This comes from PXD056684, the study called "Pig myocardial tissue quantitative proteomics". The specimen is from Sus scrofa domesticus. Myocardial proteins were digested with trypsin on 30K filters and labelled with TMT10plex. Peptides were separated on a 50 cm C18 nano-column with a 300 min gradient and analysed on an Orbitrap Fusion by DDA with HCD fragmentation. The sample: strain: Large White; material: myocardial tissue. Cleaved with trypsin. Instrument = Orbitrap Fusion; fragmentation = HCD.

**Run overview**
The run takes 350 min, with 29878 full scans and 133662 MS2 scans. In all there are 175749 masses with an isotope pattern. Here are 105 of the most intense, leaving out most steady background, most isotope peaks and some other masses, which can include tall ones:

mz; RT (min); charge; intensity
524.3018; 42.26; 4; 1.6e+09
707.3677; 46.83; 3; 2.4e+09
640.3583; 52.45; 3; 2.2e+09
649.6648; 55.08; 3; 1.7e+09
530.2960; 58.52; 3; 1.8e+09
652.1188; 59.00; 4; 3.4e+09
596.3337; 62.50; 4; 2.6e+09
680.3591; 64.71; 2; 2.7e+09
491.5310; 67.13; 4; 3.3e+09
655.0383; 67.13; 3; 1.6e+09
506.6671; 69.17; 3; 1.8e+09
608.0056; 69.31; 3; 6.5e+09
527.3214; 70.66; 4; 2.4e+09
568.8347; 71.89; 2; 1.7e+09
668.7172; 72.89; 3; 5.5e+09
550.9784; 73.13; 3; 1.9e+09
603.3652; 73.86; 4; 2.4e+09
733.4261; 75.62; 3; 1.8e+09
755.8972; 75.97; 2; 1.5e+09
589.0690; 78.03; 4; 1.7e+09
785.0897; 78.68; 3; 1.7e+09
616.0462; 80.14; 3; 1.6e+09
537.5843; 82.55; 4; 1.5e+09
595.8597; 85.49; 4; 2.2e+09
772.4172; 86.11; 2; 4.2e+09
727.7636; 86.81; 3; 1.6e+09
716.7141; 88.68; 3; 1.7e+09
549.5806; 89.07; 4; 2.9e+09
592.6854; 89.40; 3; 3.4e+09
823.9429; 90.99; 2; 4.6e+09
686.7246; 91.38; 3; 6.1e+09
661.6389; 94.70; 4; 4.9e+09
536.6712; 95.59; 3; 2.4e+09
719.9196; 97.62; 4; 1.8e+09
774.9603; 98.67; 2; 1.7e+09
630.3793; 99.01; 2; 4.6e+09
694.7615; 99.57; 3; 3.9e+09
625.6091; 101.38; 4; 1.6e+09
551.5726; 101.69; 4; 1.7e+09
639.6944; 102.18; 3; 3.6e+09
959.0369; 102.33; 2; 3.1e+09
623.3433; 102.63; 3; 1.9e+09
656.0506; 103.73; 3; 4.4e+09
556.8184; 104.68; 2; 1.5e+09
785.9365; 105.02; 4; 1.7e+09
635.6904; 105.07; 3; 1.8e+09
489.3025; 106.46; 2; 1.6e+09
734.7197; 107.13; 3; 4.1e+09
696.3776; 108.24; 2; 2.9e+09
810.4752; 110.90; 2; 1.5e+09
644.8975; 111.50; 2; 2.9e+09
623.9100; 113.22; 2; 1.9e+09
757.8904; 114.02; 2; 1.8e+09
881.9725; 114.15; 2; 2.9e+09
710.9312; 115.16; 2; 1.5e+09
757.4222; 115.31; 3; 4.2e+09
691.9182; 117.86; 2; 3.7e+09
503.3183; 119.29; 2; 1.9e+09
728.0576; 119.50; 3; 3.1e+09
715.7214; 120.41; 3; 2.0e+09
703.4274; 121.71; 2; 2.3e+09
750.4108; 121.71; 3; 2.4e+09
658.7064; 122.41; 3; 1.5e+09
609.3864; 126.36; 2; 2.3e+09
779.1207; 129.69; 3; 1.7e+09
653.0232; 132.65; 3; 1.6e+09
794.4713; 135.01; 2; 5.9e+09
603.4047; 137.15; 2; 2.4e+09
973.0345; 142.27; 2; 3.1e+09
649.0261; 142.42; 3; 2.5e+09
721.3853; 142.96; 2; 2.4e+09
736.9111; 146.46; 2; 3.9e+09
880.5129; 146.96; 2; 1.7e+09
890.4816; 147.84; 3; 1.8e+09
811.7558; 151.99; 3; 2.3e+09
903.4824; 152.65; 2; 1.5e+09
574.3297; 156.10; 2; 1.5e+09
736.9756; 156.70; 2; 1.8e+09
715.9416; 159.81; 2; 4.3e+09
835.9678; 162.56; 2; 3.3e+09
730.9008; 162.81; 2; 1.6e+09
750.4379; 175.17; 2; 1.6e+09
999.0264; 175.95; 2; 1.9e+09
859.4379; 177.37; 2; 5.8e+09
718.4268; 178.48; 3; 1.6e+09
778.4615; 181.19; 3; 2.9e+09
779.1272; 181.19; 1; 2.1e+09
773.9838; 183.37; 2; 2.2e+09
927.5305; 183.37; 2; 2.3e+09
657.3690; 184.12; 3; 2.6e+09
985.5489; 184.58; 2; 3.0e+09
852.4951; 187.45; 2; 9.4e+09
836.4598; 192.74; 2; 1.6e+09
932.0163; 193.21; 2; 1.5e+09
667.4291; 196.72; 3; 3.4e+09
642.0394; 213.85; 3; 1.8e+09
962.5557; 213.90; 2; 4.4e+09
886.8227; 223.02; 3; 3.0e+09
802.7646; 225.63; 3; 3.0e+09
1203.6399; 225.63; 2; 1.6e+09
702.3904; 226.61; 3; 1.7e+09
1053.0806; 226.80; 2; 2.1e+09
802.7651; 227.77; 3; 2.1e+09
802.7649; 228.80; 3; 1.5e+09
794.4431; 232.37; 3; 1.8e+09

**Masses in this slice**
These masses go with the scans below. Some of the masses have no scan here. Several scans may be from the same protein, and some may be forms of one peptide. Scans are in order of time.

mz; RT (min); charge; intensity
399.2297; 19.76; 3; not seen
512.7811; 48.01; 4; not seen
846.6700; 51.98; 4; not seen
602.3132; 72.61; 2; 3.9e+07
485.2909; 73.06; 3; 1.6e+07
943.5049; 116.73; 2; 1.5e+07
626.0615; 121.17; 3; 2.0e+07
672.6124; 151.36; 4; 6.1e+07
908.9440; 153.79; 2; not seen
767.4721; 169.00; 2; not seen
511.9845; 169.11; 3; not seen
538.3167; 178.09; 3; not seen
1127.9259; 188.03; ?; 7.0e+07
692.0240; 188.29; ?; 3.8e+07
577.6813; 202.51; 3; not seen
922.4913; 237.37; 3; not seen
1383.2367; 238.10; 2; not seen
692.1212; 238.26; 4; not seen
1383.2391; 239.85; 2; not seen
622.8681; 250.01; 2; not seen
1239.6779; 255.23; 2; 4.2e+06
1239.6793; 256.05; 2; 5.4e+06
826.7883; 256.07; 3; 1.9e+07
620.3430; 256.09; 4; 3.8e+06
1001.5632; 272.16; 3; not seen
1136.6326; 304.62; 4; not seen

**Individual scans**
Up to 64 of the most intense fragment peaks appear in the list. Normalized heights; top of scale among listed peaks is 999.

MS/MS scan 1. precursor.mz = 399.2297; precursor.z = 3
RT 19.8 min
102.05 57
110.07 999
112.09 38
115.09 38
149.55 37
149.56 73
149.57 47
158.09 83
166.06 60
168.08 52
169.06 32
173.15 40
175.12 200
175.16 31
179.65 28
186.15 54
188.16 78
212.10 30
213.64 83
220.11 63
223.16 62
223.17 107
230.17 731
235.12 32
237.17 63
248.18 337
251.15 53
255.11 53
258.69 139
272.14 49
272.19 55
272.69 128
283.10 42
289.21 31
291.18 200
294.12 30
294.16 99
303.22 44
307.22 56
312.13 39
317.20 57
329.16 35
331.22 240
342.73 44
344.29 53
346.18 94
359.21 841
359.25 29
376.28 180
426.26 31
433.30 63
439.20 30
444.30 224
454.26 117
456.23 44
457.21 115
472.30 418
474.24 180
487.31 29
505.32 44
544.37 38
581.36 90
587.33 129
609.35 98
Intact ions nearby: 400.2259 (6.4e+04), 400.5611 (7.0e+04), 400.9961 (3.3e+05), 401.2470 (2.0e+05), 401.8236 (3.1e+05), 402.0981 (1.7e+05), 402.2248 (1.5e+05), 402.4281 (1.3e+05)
Ion assignments: 175.12 -> y1+, 346.18 -> y3+, 474.24 -> y4+, 587.33 -> y5+, 359.21 -> b1+, 472.30 -> b2+, 609.35 -> b3+, 454.26 -> b6++, 158.09 -> y1-NH3+, 272.14 -> y2-NH3+, 329.16 -> y3-NH3+, 456.23 -> y4-H2O+, 457.21 -> y4-NH3+, 331.22 -> a1+, 444.30 -> a2+, 581.36 -> a3+, 223.16 -> int. LH-CO, 251.15 -> int. LH, 102.05 -> Imm-E, 110.07 -> Imm-H, 112.09 -> Imm-R-NH3, 230.17 -> intact tag
Leading candidate: (tmt)-ELHIQGNR 98%
Source protein: Ras suppressor protein 1 (RSU1, A0A8D0RSJ5)

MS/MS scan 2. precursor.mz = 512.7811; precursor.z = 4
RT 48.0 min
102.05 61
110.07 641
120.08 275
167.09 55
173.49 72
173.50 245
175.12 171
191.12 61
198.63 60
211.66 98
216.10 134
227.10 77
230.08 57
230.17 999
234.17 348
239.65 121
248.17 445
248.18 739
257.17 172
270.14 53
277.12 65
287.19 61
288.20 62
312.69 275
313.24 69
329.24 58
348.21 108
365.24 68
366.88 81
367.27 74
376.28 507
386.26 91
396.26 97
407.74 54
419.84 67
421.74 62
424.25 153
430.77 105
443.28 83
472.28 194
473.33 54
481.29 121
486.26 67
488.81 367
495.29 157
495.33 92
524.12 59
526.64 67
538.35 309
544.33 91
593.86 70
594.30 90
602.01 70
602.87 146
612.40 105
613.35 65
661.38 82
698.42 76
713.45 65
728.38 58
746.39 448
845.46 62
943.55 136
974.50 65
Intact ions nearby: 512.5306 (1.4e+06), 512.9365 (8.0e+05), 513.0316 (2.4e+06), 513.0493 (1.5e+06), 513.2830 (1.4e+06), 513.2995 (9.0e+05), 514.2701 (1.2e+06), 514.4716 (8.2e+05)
Ion assignments: no ion series assigned
Leading candidate: none found

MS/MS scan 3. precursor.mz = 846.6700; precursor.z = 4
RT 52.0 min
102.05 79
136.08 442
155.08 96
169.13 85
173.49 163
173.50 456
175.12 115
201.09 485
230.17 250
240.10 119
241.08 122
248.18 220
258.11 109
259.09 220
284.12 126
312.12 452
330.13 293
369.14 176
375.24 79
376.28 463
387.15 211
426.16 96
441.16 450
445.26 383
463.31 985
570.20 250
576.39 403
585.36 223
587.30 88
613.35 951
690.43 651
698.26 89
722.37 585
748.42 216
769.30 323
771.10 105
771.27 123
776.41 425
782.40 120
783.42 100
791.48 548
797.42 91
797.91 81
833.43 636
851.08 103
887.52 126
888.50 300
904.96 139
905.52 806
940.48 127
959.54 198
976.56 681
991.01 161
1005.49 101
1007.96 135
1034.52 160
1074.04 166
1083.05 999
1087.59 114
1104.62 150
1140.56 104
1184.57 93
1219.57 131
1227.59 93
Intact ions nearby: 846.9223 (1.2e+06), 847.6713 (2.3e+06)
Ion assignments: 175.12 -> y1+, 375.24 -> y3+, 904.96 -> y13++, 940.48 -> y14++, 991.01 -> y15++, 1034.52 -> y16++, 1083.05 -> y17++, 722.37 -> y17+++, 1140.56 -> y18++, 1227.59 -> y20++, 851.08 -> y21+++, 445.26 -> b3+, 613.35 -> b5+, 776.41 -> b6+, 833.43 -> b7+, 1219.57 -> b11+, 1074.04 -> y17-H2O++, 585.36 -> a5+, 748.42 -> a6+, 387.15 -> int. PSSD, 102.05 -> Imm-E, 136.08 -> Imm-Y, 230.17 -> intact tag
Leading candidate: (tmt)-TGGPAYGPSSDPSTASETESEK(tmt)REELSR 90%
Source protein: FMR1 autosomal homolog 2 (FXR2, A0A8D0T8X5)

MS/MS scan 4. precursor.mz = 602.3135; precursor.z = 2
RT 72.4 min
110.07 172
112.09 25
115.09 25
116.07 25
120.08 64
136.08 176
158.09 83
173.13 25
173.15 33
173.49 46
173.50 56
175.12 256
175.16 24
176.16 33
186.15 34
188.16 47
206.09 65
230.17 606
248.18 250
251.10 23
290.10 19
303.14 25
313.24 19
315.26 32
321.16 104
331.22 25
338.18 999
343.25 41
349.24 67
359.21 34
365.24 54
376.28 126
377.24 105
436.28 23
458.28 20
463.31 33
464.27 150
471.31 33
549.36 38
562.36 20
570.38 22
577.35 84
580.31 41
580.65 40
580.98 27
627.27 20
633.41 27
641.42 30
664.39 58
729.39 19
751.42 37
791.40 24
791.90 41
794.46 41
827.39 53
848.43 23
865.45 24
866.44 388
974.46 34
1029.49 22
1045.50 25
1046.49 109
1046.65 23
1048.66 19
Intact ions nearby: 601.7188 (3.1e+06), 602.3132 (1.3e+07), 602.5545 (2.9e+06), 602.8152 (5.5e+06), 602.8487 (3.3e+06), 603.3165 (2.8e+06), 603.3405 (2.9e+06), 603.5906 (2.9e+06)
Ion assignments: 175.12 -> y1+, 338.18 -> y2+, 627.27 -> y5+, 827.39 -> y7+, 377.24 -> b1+, 464.27 -> b2+, 577.35 -> b3+, 664.39 -> b4+, 751.42 -> b5+, 866.44 -> b6+, 158.09 -> y1-NH3+, 321.16 -> y2-NH3+, 848.43 -> b6-H2O+, 349.24 -> a1+, 436.28 -> a2+, 549.36 -> a3+, 290.10 -> int. SSD, 112.09 -> Imm-R-NH3, 120.08 -> Imm-F, 136.08 -> Imm-Y, 230.17 -> intact tag
Leading candidate: (tmt)-FSISSDYR 99%
Source protein: Serpin domain-containing protein (A0A8D1KS61)

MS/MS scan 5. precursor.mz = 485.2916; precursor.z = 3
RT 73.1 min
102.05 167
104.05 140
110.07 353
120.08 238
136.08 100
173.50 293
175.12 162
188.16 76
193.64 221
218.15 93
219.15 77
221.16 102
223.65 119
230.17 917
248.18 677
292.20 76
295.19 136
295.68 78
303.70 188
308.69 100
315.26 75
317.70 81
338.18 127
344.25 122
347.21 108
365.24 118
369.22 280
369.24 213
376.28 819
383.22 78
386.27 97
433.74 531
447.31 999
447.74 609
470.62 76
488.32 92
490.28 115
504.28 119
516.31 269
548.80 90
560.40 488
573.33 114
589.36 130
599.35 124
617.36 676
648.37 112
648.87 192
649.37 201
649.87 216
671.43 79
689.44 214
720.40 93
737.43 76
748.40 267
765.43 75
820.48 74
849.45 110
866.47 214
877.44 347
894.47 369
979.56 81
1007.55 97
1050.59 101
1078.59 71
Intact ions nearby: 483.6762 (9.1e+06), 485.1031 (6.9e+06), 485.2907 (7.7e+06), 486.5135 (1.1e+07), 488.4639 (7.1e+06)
Ion assignments: 376.28 -> y1+, 447.31 -> y2+, 560.40 -> y3+, 689.44 -> y4+, 820.48 -> y5+, 386.27 -> b1+, 193.64 -> b1++, 317.70 -> b3++, 765.43 -> b4+, 383.22 -> b4++, 894.47 -> b5+, 447.74 -> b5++, 1007.55 -> b6+, 504.28 -> b6++, 1078.59 -> b7+, 671.43 -> y4-H2O+, 1050.59 -> y7-H2O+, 516.31 -> b2-NH3+, 617.36 -> b3-NH3+, 308.69 -> b3-H2O++, 748.40 -> b4-NH3+, 877.44 -> b5-NH3+, 737.43 -> a4+, 866.47 -> a5+, 979.56 -> a6+, 102.05 -> Imm-E, 104.05 -> Imm-M, 120.08 -> Imm-F, 230.17 -> intact tag
Leading candidate: (tmt)-RFTMELAK(tmt) 99%
Source protein: Glutamate dehydrogenase 1, mitochondrial (GLUD1, P42174)

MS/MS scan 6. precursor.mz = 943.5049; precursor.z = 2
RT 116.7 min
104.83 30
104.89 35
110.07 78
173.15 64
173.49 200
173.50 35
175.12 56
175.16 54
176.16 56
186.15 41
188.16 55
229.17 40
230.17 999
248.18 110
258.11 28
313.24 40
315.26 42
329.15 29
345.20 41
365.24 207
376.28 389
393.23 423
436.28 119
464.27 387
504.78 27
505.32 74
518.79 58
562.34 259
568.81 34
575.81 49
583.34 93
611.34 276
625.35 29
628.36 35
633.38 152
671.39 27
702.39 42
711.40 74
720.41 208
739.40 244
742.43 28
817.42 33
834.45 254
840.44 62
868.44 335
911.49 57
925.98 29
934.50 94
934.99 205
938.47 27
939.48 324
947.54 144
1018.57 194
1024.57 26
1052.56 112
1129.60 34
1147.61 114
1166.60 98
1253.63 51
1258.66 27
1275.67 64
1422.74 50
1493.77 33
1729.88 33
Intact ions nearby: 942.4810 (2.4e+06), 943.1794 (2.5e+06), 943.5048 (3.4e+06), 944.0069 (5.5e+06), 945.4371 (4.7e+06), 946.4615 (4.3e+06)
Ion assignments: 376.28 -> y1+, 505.32 -> y2+, 562.34 -> y3+, 633.38 -> y4+, 720.41 -> y5+, 834.45 -> y6+, 947.54 -> y7+, 1018.57 -> y8+, 1147.61 -> y9+, 1275.67 -> y10+, 1422.74 -> y11+, 1493.77 -> y12+, 393.23 -> b1+, 464.27 -> b2+, 611.34 -> b3+, 739.40 -> b4+, 868.44 -> b5+, 939.48 -> b6+, 1052.56 -> b7+, 1166.60 -> b8+, 1253.63 -> b9+, 702.39 -> y5-H2O+, 817.42 -> y6-NH3+, 1129.60 -> y9-H2O+, 1258.66 -> y10-NH3+, 365.24 -> a1+, 436.28 -> a2+, 583.34 -> a3+, 711.40 -> a4+, 840.44 -> a5+, 911.49 -> a6+, 1024.57 -> a7+, 934.50 -> precursor-H2O++, 934.99 -> precursor-NH3++, 258.11 -> int. QE, 329.15 -> int. QEA, 230.17 -> intact tag
Leading candidate: (tmt)-YAFQEALNSAGEK(tmt) 99%
Source protein: Thioredoxin (TXN, P82460)

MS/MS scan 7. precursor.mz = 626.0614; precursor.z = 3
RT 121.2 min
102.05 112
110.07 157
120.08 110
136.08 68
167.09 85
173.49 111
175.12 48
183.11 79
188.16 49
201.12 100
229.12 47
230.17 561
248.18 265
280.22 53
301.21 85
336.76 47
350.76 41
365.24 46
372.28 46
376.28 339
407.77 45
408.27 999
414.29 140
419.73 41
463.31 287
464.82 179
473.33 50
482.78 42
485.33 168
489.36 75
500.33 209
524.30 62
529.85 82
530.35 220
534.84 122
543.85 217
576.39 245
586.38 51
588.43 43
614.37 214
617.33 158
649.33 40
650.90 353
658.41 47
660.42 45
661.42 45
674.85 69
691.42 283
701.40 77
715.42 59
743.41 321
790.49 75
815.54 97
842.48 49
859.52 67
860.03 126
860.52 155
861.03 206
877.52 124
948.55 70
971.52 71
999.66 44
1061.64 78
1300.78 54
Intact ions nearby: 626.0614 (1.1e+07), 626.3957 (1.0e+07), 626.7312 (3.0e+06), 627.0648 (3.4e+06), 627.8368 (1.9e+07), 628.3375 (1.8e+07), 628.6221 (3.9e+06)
Ion assignments: 376.28 -> y1+, 463.31 -> y2+, 576.39 -> y3+, 691.42 -> y4+, 790.49 -> y5+, 877.52 -> y6+, 948.55 -> y7+, 1061.64 -> y8+, 350.76 -> b2++, 815.54 -> b3+, 408.27 -> b3++, 464.82 -> b4++, 999.66 -> b5+, 500.33 -> b5++, 543.85 -> b6++, 1300.78 -> b8+, 650.90 -> b8++, 534.84 -> b6-H2O++, 183.11 -> int. LS-H2O, 201.12 -> int. LS, 229.12 -> int. LD, 230.17 -> intact tag
Leading candidate: (tmt)-K(tmt)LDLASVDLSK(tmt) 99%
Source protein: Cerebral dopamine neurotrophic factor (CDNF, A0A977SQJ4)
Another precursor seems to contribute: (tmt)-ALAEEVEVQDGPNEDGEM(ox)FMRPGK(tmt), 5+, precursor 625.31. Ions: 414.29 -> b2+, 485.33 -> b3+, 530.35 -> y3+, 614.37 -> b4+, 743.41 -> b5+, 842.48 -> b6+, 971.52 -> b7+

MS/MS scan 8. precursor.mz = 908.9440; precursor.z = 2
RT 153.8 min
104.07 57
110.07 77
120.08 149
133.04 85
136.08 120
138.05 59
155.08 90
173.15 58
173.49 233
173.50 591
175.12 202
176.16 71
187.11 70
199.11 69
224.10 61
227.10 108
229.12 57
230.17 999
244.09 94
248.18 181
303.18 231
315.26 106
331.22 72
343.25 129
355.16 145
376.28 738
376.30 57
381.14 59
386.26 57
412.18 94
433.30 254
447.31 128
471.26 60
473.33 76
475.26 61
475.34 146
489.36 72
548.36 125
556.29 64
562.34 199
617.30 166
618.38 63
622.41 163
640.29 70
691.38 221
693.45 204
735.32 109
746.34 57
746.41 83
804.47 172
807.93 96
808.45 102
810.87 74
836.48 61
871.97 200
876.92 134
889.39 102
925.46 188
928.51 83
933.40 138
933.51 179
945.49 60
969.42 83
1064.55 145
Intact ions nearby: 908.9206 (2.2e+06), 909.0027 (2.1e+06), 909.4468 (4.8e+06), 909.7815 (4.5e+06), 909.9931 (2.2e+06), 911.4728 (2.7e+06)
Ion assignments: 376.28 -> y1+, 433.30 -> y2+, 562.34 -> y3+, 691.38 -> y4+, 804.47 -> y5+, 933.51 -> y6+, 1064.55 -> y7+, 355.16 -> int. PEQ, 412.18 -> int. GPEQ, 230.17 -> intact tag
Leading candidate: (ac)-ALDGPEQMELEEGK(tmt) 99%
Source protein: 26S proteasome regulatory subunit 8 (PSMC5, P62197)

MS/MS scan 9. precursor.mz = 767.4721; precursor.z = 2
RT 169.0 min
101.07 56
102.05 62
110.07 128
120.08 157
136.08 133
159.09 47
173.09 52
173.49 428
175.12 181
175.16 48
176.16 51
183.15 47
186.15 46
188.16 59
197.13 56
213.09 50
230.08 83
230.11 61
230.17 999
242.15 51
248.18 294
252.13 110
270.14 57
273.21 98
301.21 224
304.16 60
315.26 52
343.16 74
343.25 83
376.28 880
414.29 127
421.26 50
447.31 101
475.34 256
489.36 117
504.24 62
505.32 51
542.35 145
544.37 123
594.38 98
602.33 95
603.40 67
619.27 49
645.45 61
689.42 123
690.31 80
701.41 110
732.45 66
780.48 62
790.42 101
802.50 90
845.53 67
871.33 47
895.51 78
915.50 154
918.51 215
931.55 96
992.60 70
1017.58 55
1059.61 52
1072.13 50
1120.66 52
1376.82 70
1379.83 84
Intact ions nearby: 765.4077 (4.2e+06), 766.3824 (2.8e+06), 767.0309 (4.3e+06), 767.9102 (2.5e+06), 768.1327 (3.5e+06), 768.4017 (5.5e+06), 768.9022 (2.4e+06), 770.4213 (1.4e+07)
Ion assignments: 376.28 -> y1+, 475.34 -> y2+, 603.40 -> y3+, 732.45 -> y4+, 845.53 -> y5+, 992.60 -> y6+, 1120.66 -> y7+, 301.21 -> b1+, 414.29 -> b2+, 542.35 -> b3+, 689.42 -> b4+, 802.50 -> b5+, 931.55 -> b6+, 1059.61 -> b7+, 273.21 -> a1+, 101.07 -> Imm-Q, 102.05 -> Imm-E, 120.08 -> Imm-F, 230.17 -> intact tag
Leading candidate: (tmt)-ALQFLEQVK(tmt) 99%
Source protein: T-complex protein 1 subunit zeta (CCT6A, A0A8D1NN34)

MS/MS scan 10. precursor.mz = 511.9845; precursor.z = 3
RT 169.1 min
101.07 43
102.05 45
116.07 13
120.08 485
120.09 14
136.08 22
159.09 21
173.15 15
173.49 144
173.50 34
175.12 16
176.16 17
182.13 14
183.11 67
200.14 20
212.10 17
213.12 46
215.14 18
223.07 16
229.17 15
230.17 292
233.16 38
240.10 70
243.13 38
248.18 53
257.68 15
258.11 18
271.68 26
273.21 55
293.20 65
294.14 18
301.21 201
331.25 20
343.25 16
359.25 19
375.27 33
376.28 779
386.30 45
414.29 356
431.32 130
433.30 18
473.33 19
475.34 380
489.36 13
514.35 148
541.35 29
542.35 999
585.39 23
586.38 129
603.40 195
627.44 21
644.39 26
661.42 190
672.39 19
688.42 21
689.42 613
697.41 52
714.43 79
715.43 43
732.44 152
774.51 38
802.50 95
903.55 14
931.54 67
Same neutral mass as scan 9, at another charge and at about the same time. Recurring here: scan 9's b3+, b4+, b5+, b6+, y1+, y2+, y3+ and y4+.
Ion assignments: 376.28 -> y1+, 475.34 -> y2+, 603.40 -> y3+, 732.44 -> y4+, 301.21 -> b1+, 414.29 -> b2+, 542.35 -> b3+, 689.42 -> b4+, 802.50 -> b5+, 931.54 -> b6+, 359.25 -> y1-NH3+, 585.39 -> y3-H2O+, 586.38 -> y3-NH3+, 714.43 -> y4-H2O+, 672.39 -> b4-NH3+, 273.21 -> a1+, 386.30 -> a2+, 514.35 -> a3+, 661.42 -> a4+, 774.51 -> a5+, 903.55 -> a6+, 215.14 -> int. LE-CO, 240.10 -> int. EQ-H2O, 243.13 -> int. LE, 258.11 -> int. EQ, 101.07 -> Imm-Q, 102.05 -> Imm-E, 120.08 -> Imm-F, 230.17 -> intact tag
Leading candidate: (tmt)-ALQFLEQVK(tmt) 99%
Source protein: T-complex protein 1 subunit zeta (CCT6A, A0A8D1NN34)

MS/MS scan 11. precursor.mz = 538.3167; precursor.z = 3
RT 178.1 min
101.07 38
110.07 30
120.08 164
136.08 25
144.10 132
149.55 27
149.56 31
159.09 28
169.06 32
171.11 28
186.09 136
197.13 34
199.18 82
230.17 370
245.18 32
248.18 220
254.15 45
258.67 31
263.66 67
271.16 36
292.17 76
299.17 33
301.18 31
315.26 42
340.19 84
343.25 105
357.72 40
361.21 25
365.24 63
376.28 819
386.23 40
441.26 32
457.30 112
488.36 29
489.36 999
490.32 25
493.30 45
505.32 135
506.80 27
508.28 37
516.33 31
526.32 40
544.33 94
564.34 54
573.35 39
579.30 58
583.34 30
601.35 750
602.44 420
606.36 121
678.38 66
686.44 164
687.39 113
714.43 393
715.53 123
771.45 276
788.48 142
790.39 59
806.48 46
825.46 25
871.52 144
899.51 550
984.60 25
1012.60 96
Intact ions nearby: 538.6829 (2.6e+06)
Ion assignments: 601.35 -> y6+, 301.18 -> y6++, 714.43 -> y7+, 357.72 -> y7++, 386.23 -> y8++, 544.33 -> b3+, 771.45 -> b5+, 899.51 -> b7+, 1012.60 -> b8+, 825.46 -> y9-NH3+, 526.32 -> b3-H2O+, 516.33 -> a3+
Leading candidate: (tmt)-SLNNIAGLAGNALR 75%; or none of these 25%
Source protein: BTB domain-containing protein (A0A4X1W0F0), if the peptide is right

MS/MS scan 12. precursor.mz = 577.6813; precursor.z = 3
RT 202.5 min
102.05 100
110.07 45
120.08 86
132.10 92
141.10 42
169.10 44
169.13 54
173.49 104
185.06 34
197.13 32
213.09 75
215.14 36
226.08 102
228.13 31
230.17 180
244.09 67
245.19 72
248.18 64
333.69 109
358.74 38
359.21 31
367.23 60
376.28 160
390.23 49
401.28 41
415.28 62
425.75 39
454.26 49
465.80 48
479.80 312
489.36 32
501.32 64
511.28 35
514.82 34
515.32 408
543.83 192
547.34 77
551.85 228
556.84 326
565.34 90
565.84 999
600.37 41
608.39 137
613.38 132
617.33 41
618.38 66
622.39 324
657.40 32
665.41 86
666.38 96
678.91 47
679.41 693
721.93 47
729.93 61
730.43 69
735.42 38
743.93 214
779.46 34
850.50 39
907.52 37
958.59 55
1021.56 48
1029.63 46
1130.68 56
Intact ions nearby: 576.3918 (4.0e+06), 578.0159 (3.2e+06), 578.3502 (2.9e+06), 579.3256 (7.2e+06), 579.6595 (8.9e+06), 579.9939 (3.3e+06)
Ion assignments: 132.10 -> y1+, 245.19 -> y2+, 359.21 -> b1+, 358.74 -> b2++, 415.28 -> b3++, 958.59 -> b4+, 479.80 -> b4++, 1029.63 -> b5+, 515.32 -> b5++, 1130.68 -> b6+, 565.84 -> b6++, 622.39 -> b7++, 679.41 -> b8++, 743.93 -> b9++, 556.84 -> b6-H2O++, 613.38 -> b7-H2O++, 735.42 -> b9-NH3++, 197.13 -> int. TI-H2O, 215.14 -> int. TI, 226.08 -> int. NE-H2O, 228.13 -> int. IN, 244.09 -> int. NE, 102.05 -> Imm-E, 230.17 -> intact tag
Leading candidate: (tmt)-EK(tmt)LEATINELI 99%
Source protein: Thioredoxin (TXN, P82460)

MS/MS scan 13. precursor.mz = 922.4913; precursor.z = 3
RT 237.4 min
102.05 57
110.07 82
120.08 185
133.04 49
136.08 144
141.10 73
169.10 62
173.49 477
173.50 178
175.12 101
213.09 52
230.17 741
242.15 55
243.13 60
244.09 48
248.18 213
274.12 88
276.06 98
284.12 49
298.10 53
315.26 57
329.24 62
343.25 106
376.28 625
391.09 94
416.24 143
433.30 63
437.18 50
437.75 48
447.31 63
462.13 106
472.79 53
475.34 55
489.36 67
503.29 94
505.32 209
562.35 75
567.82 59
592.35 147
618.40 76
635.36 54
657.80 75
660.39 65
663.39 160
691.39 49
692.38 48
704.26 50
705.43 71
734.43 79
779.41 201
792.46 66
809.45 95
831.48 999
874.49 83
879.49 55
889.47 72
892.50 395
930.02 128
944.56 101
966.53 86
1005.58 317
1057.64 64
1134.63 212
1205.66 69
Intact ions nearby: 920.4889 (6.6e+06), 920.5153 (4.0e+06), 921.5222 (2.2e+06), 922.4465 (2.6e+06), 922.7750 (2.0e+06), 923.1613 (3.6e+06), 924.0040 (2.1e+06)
Ion assignments: 376.28 -> y1+, 505.32 -> y2+, 592.35 -> y3+, 663.39 -> y4+, 734.43 -> y5+, 831.48 -> y6+, 416.24 -> y6++, 944.56 -> y7+, 472.79 -> y7++, 1057.64 -> y8+, 343.25 -> b1+, 635.36 -> b3+, 692.38 -> b4+, 779.41 -> b5+, 892.50 -> b6+, 1005.58 -> b7+, 1134.63 -> b8+, 1205.66 -> b9+, 874.49 -> b6-H2O+, 315.26 -> a1+, 141.10 -> int. PA-CO, 169.10 -> int. PA, 243.13 -> int. LE, 276.06 -> int. DC(cam), 391.09 -> int. DC(cam)D, 462.13 -> int. ADC(cam)D, 102.05 -> Imm-E, 133.04 -> Imm-C(cam), 136.08 -> Imm-Y, 230.17 -> intact tag
Leading candidate: (tmt)-IYEGSILEADC(cam)DILIPAASEK(tmt) 99%
Source protein: Glutamate dehydrogenase 1, mitochondrial (GLUD1, P42174)

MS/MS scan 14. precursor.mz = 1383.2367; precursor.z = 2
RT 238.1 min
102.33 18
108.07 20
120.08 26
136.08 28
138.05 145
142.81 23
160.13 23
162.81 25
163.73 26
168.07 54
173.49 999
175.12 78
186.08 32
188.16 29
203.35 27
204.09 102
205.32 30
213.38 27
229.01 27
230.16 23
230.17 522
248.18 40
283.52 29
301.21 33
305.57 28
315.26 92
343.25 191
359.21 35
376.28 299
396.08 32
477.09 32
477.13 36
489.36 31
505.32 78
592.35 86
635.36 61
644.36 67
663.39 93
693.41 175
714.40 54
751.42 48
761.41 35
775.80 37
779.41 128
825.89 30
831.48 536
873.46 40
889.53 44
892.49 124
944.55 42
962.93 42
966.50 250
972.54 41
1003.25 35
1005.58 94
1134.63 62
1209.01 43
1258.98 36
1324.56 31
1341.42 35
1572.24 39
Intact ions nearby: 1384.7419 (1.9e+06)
Same neutral mass as scan 13, in a different charge state. The peaks in common include scan 13's b6+, b7+, b8+, y1+, y2+, y3+, y4+ and y6+.
Ion assignments: 376.28 -> y1+, 505.32 -> y2+, 592.35 -> y3+, 663.39 -> y4+, 831.48 -> y6+, 343.25 -> b1+, 635.36 -> b3+, 779.41 -> b5+, 892.49 -> b6+, 1005.58 -> b7+, 1134.63 -> b8+, 761.41 -> b5-H2O+, 315.26 -> a1+, 751.42 -> a5+, 136.08 -> Imm-Y, 230.17 -> intact tag
Leading candidate: (tmt)-IYEGSILEADC(cam)DILIPAASEK(tmt) 99%
Source protein: Glutamate dehydrogenase 1, mitochondrial (GLUD1, P42174)

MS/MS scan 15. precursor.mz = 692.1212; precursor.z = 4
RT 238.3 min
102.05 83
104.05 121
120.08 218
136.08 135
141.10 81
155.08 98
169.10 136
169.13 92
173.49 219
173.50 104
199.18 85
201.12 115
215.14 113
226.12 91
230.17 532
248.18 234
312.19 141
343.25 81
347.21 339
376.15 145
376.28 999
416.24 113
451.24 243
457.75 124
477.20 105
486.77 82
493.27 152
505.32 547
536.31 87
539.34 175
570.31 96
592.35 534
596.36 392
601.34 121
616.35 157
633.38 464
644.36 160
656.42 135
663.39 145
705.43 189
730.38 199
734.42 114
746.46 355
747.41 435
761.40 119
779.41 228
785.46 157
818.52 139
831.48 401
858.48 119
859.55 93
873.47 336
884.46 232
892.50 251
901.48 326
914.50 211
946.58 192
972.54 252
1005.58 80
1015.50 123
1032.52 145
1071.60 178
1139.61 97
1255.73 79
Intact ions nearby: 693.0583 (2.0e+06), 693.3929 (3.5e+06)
Same neutral mass as scan 14, in a different charge state and at about the same time. The peaks in common include that scan's b5+, b6+, b7+, y1+, y2+, y3+, y4+ and y6+.
Ion assignments: 376.28 -> y1+, 505.32 -> y2+, 592.35 -> y3+, 663.39 -> y4+, 734.42 -> y5+, 831.48 -> y6+, 416.24 -> y6++, 343.25 -> b1+, 779.41 -> b5+, 892.50 -> b6+, 1005.58 -> b7+, 761.40 -> b5-H2O+, 102.05 -> Imm-E, 136.08 -> Imm-Y, 230.17 -> intact tag
Leading candidate: (tmt)-IYEGSILEADC(cam)DILIPAASEK(tmt) 99%
Source protein: Glutamate dehydrogenase 1, mitochondrial (GLUD1, P42174)

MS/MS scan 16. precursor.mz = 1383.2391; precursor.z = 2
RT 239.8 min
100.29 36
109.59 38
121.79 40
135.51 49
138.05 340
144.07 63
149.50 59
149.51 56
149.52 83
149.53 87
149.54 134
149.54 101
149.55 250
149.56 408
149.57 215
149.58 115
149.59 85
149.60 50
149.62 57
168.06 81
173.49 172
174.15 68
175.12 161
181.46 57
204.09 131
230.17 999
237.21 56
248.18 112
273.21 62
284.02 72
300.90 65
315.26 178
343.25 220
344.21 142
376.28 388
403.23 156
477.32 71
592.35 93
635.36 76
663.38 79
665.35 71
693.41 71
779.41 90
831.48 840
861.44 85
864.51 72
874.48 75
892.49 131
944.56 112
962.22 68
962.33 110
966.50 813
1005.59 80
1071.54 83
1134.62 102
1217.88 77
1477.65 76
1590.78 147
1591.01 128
The same precursor as scan 14, but 2 min later. Recurring here: that scan's b5+, b6+, b7+, b8+, y1+, y3+, y4+ and y6+.
Ion assignments: 376.28 -> y1+, 592.35 -> y3+, 663.38 -> y4+, 831.48 -> y6+, 944.56 -> y7+, 343.25 -> b1+, 635.36 -> b3+, 779.41 -> b5+, 892.49 -> b6+, 1005.59 -> b7+, 1134.62 -> b8+, 874.48 -> b6-H2O+, 315.26 -> a1+, 230.17 -> intact tag
Leading candidate: (tmt)-IYEGSILEADC(cam)DILIPAASEK(tmt) 99%
Source protein: Glutamate dehydrogenase 1, mitochondrial (GLUD1, P42174)

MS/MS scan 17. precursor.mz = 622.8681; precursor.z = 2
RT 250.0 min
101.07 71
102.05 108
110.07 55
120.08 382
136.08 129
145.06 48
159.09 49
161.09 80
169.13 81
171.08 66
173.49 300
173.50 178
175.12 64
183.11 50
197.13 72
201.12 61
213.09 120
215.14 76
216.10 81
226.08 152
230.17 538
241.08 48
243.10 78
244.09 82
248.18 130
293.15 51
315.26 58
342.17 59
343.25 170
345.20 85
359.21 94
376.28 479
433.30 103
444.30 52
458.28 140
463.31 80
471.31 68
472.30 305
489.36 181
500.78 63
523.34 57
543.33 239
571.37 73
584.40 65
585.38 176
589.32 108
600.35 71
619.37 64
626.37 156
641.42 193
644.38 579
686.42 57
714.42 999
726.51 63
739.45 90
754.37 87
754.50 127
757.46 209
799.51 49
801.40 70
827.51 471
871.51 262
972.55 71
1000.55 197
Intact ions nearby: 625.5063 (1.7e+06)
Against scan 12, the neutral mass is about 486.30 Da lighter. Moved by the same mass: that scan's b4+ to 472.30 (b2+ here), b5+ to 543.33 (b3+ here), b6+ to 644.38 (b4+ here).
Ion assignments: 343.25 -> b1+, 472.30 -> b2+, 543.33 -> b3+, 644.38 -> b4+, 757.46 -> b5+, 871.51 -> b6+, 1000.55 -> b7+, 626.37 -> b4-H2O+, 739.45 -> b5-H2O+, 315.26 -> a1+, 444.30 -> a2+, 972.55 -> a7+, 102.05 -> Imm-E, 230.17 -> intact tag
Leading candidate: (tmt)-LEATINELI 99%
Source protein: Thioredoxin (TXN, P82460)

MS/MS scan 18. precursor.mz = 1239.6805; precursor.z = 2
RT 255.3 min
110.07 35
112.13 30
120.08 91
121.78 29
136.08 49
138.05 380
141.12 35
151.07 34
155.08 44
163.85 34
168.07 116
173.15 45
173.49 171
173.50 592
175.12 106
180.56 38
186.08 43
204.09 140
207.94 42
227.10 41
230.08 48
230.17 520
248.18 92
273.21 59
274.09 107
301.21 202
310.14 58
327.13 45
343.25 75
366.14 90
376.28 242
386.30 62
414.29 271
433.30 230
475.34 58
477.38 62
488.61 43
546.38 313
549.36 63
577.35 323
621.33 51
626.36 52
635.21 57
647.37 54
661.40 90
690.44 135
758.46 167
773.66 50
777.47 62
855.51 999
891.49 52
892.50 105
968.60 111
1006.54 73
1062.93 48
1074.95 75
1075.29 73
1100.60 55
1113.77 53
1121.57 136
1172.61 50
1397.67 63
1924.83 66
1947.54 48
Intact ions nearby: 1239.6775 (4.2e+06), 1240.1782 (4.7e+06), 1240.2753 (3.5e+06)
Ion assignments: 376.28 -> y1+, 433.30 -> y2+, 546.38 -> y3+, 661.40 -> y4+, 758.46 -> y5+, 855.51 -> y6+, 968.60 -> y7+, 301.21 -> b1+, 414.29 -> b2+, 577.35 -> b3+, 690.44 -> b4+, 777.47 -> b5+, 892.50 -> b6+, 1006.54 -> b7+, 1121.57 -> b8+, 1397.67 -> b10+, 273.21 -> a1+, 386.30 -> a2+, 549.36 -> a3+, 230.08 -> int. DN, 310.14 -> int. PPD, 120.08 -> Imm-F, 136.08 -> Imm-Y, 230.17 -> intact tag
Leading candidate: (tmt)-ALYLSDNDFEILPPDIGK(tmt) 99%
Source protein: Ras suppressor protein 1 (RSU1, A0A8D0RSJ5)

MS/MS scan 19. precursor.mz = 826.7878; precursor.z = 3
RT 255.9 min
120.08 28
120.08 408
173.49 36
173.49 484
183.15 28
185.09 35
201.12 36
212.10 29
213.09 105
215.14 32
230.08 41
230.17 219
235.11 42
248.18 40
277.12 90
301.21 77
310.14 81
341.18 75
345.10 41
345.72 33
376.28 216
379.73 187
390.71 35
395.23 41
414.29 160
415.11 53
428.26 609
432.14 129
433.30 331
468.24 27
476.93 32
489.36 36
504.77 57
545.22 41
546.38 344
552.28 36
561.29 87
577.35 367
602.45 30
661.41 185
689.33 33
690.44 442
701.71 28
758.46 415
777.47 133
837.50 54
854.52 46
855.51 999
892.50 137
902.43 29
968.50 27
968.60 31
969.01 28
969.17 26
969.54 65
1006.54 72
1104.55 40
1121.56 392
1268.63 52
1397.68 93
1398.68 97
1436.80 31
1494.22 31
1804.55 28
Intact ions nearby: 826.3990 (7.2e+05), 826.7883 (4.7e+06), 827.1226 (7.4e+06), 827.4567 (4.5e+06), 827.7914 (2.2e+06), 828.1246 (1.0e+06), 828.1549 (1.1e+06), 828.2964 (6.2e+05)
Same neutral mass as scan 18, in a different charge state. The peaks in common include scan 18's b10+, y1+, y2+, y3+, y4+, y5+, y6+ and y7+.
Ion assignments: 376.28 -> y1+, 433.30 -> y2+, 546.38 -> y3+, 661.41 -> y4+, 758.46 -> y5+, 379.73 -> y5++, 855.51 -> y6+, 428.26 -> y6++, 968.60 -> y7+, 301.21 -> b1+, 414.29 -> b2+, 577.35 -> b3+, 690.44 -> b4+, 777.47 -> b5+, 892.50 -> b6+, 1006.54 -> b7+, 1121.56 -> b8+, 1268.63 -> b9+, 1397.68 -> b10+, 837.50 -> y6-H2O+, 1104.55 -> b8-NH3+, 185.09 -> int. PD-CO, 201.12 -> int. LS, 213.09 -> int. PD, 230.08 -> int. DN, 277.12 -> int. FE, 310.14 -> int. PPD, 345.10 -> int. DND, 432.14 -> int. SDND, 120.08 -> Imm-F, 230.17 -> intact tag, 1398.68 -> b10+ iso1
Leading candidate: (tmt)-ALYLSDNDFEILPPDIGK(tmt) 99%
Source protein: Ras suppressor protein 1 (RSU1, A0A8D0RSJ5)

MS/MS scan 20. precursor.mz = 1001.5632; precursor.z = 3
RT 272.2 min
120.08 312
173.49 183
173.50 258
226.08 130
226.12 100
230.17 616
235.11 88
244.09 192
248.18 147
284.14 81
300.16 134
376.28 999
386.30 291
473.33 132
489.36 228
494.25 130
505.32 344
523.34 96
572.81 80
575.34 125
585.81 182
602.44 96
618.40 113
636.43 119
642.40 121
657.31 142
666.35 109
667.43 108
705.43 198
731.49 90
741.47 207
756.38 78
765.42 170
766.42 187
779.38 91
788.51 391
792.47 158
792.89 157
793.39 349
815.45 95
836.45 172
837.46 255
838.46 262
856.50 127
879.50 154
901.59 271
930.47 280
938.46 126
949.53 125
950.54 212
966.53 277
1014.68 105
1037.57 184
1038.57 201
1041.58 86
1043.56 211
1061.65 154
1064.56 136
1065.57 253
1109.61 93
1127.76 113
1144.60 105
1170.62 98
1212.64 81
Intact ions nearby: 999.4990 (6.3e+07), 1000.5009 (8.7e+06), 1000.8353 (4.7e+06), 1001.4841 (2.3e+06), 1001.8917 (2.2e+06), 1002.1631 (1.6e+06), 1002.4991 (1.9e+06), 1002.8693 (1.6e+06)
Ion assignments: 376.28 -> y1+, 489.36 -> y2+, 602.44 -> y3+, 731.49 -> y4+, 788.51 -> y5+, 901.59 -> y6+, 1014.68 -> y7+, 1127.76 -> y8+, 815.45 -> b6+, 930.47 -> b7+, 1043.56 -> b8+, 1144.60 -> b9+, 473.33 -> a3+, 300.16 -> int. IGE, 230.17 -> intact tag
Leading candidate: (tmt)-VATAQDDITGDGTTSNVLIIGELLK(tmt) 99%
Source protein: T-complex protein 1 subunit zeta (CCT6A, A0A8D1NN34)

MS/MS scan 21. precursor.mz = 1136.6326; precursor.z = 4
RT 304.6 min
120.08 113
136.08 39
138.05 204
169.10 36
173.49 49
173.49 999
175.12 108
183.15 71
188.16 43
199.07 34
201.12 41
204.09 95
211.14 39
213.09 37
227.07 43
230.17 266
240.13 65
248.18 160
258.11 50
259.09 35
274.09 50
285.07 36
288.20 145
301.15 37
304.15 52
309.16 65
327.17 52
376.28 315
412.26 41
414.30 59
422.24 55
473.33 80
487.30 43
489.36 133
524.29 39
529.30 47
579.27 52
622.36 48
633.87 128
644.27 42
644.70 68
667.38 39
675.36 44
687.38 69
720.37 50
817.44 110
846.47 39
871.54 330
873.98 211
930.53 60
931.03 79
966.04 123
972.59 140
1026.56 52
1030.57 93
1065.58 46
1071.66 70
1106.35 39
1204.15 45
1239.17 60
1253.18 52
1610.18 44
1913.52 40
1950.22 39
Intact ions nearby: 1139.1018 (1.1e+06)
Ion assignments: no ion series assigned
Leading candidate: not identified

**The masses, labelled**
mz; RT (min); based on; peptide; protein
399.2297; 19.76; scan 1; (tmt)-ELHIQGNR; RSU1
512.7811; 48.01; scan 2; unassigned; -
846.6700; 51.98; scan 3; (tmt)-TGGPAYGPSSDPSTASETESEK(tmt)REELSR; FXR2
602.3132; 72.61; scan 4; (tmt)-FSISSDYR; Serpin domain-containing protein (A0A8D1KS61)
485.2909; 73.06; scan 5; (tmt)-RFTMELAK(tmt); GLUD1
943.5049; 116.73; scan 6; (tmt)-YAFQEALNSAGEK(tmt); TXN
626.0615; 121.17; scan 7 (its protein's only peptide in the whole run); (tmt)-K(tmt)LDLASVDLSK(tmt); CDNF (rests on one peptide)
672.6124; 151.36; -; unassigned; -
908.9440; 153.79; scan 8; (ac)-ALDGPEQMELEEGK(tmt); PSMC5
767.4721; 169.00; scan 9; (tmt)-ALQFLEQVK(tmt); CCT6A
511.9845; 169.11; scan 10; (tmt)-ALQFLEQVK(tmt); CCT6A
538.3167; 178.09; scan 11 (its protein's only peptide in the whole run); (tmt)-SLNNIAGLAGNALR (uncertain); BTB domain-containing protein (A0A4X1W0F0), if the peptide is right (rests on one peptide)
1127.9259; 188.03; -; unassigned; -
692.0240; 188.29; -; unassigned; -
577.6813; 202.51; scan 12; (tmt)-EK(tmt)LEATINELI; TXN
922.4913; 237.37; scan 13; (tmt)-IYEGSILEADC(cam)DILIPAASEK(tmt); GLUD1
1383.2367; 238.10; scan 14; (tmt)-IYEGSILEADC(cam)DILIPAASEK(tmt); GLUD1
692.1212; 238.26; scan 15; (tmt)-IYEGSILEADC(cam)DILIPAASEK(tmt); GLUD1
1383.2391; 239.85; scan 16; (tmt)-IYEGSILEADC(cam)DILIPAASEK(tmt); GLUD1
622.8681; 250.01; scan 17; (tmt)-LEATINELI; TXN
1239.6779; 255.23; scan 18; (tmt)-ALYLSDNDFEILPPDIGK(tmt); RSU1
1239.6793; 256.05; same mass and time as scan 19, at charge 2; (tmt)-ALYLSDNDFEILPPDIGK(tmt); RSU1
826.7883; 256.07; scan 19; (tmt)-ALYLSDNDFEILPPDIGK(tmt); RSU1
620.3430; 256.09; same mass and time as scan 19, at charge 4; (tmt)-ALYLSDNDFEILPPDIGK(tmt); RSU1
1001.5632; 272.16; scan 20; (tmt)-VATAQDDITGDGTTSNVLIIGELLK(tmt); CCT6A
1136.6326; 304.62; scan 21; unassigned; -

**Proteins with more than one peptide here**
- Scans 1, 18 and 19: 2 peptides of Ras suppressor protein 1 (RSU1, A0A8D0RSJ5). These scans cover residues 138-155 and 184-191 of its 281 residues.
- Scans 5, 13, 14, 15 and 16: 2 peptides of Glutamate dehydrogenase 1, mitochondrial (GLUD1, P42174). These scans cover residues 204-211 and 366-386 of its 558 residues.
- Scans 6, 12 and 17: 3 peptides of Thioredoxin (TXN, P82460). These scans cover residues 9-21 and 95-105 of its 105 residues.
- Scans 9, 10 and 20: 2 peptides of T-complex protein 1 subunit zeta (CCT6A, A0A8D1NN34). These scans cover residues 138-162 and 188-196 of its 589 residues.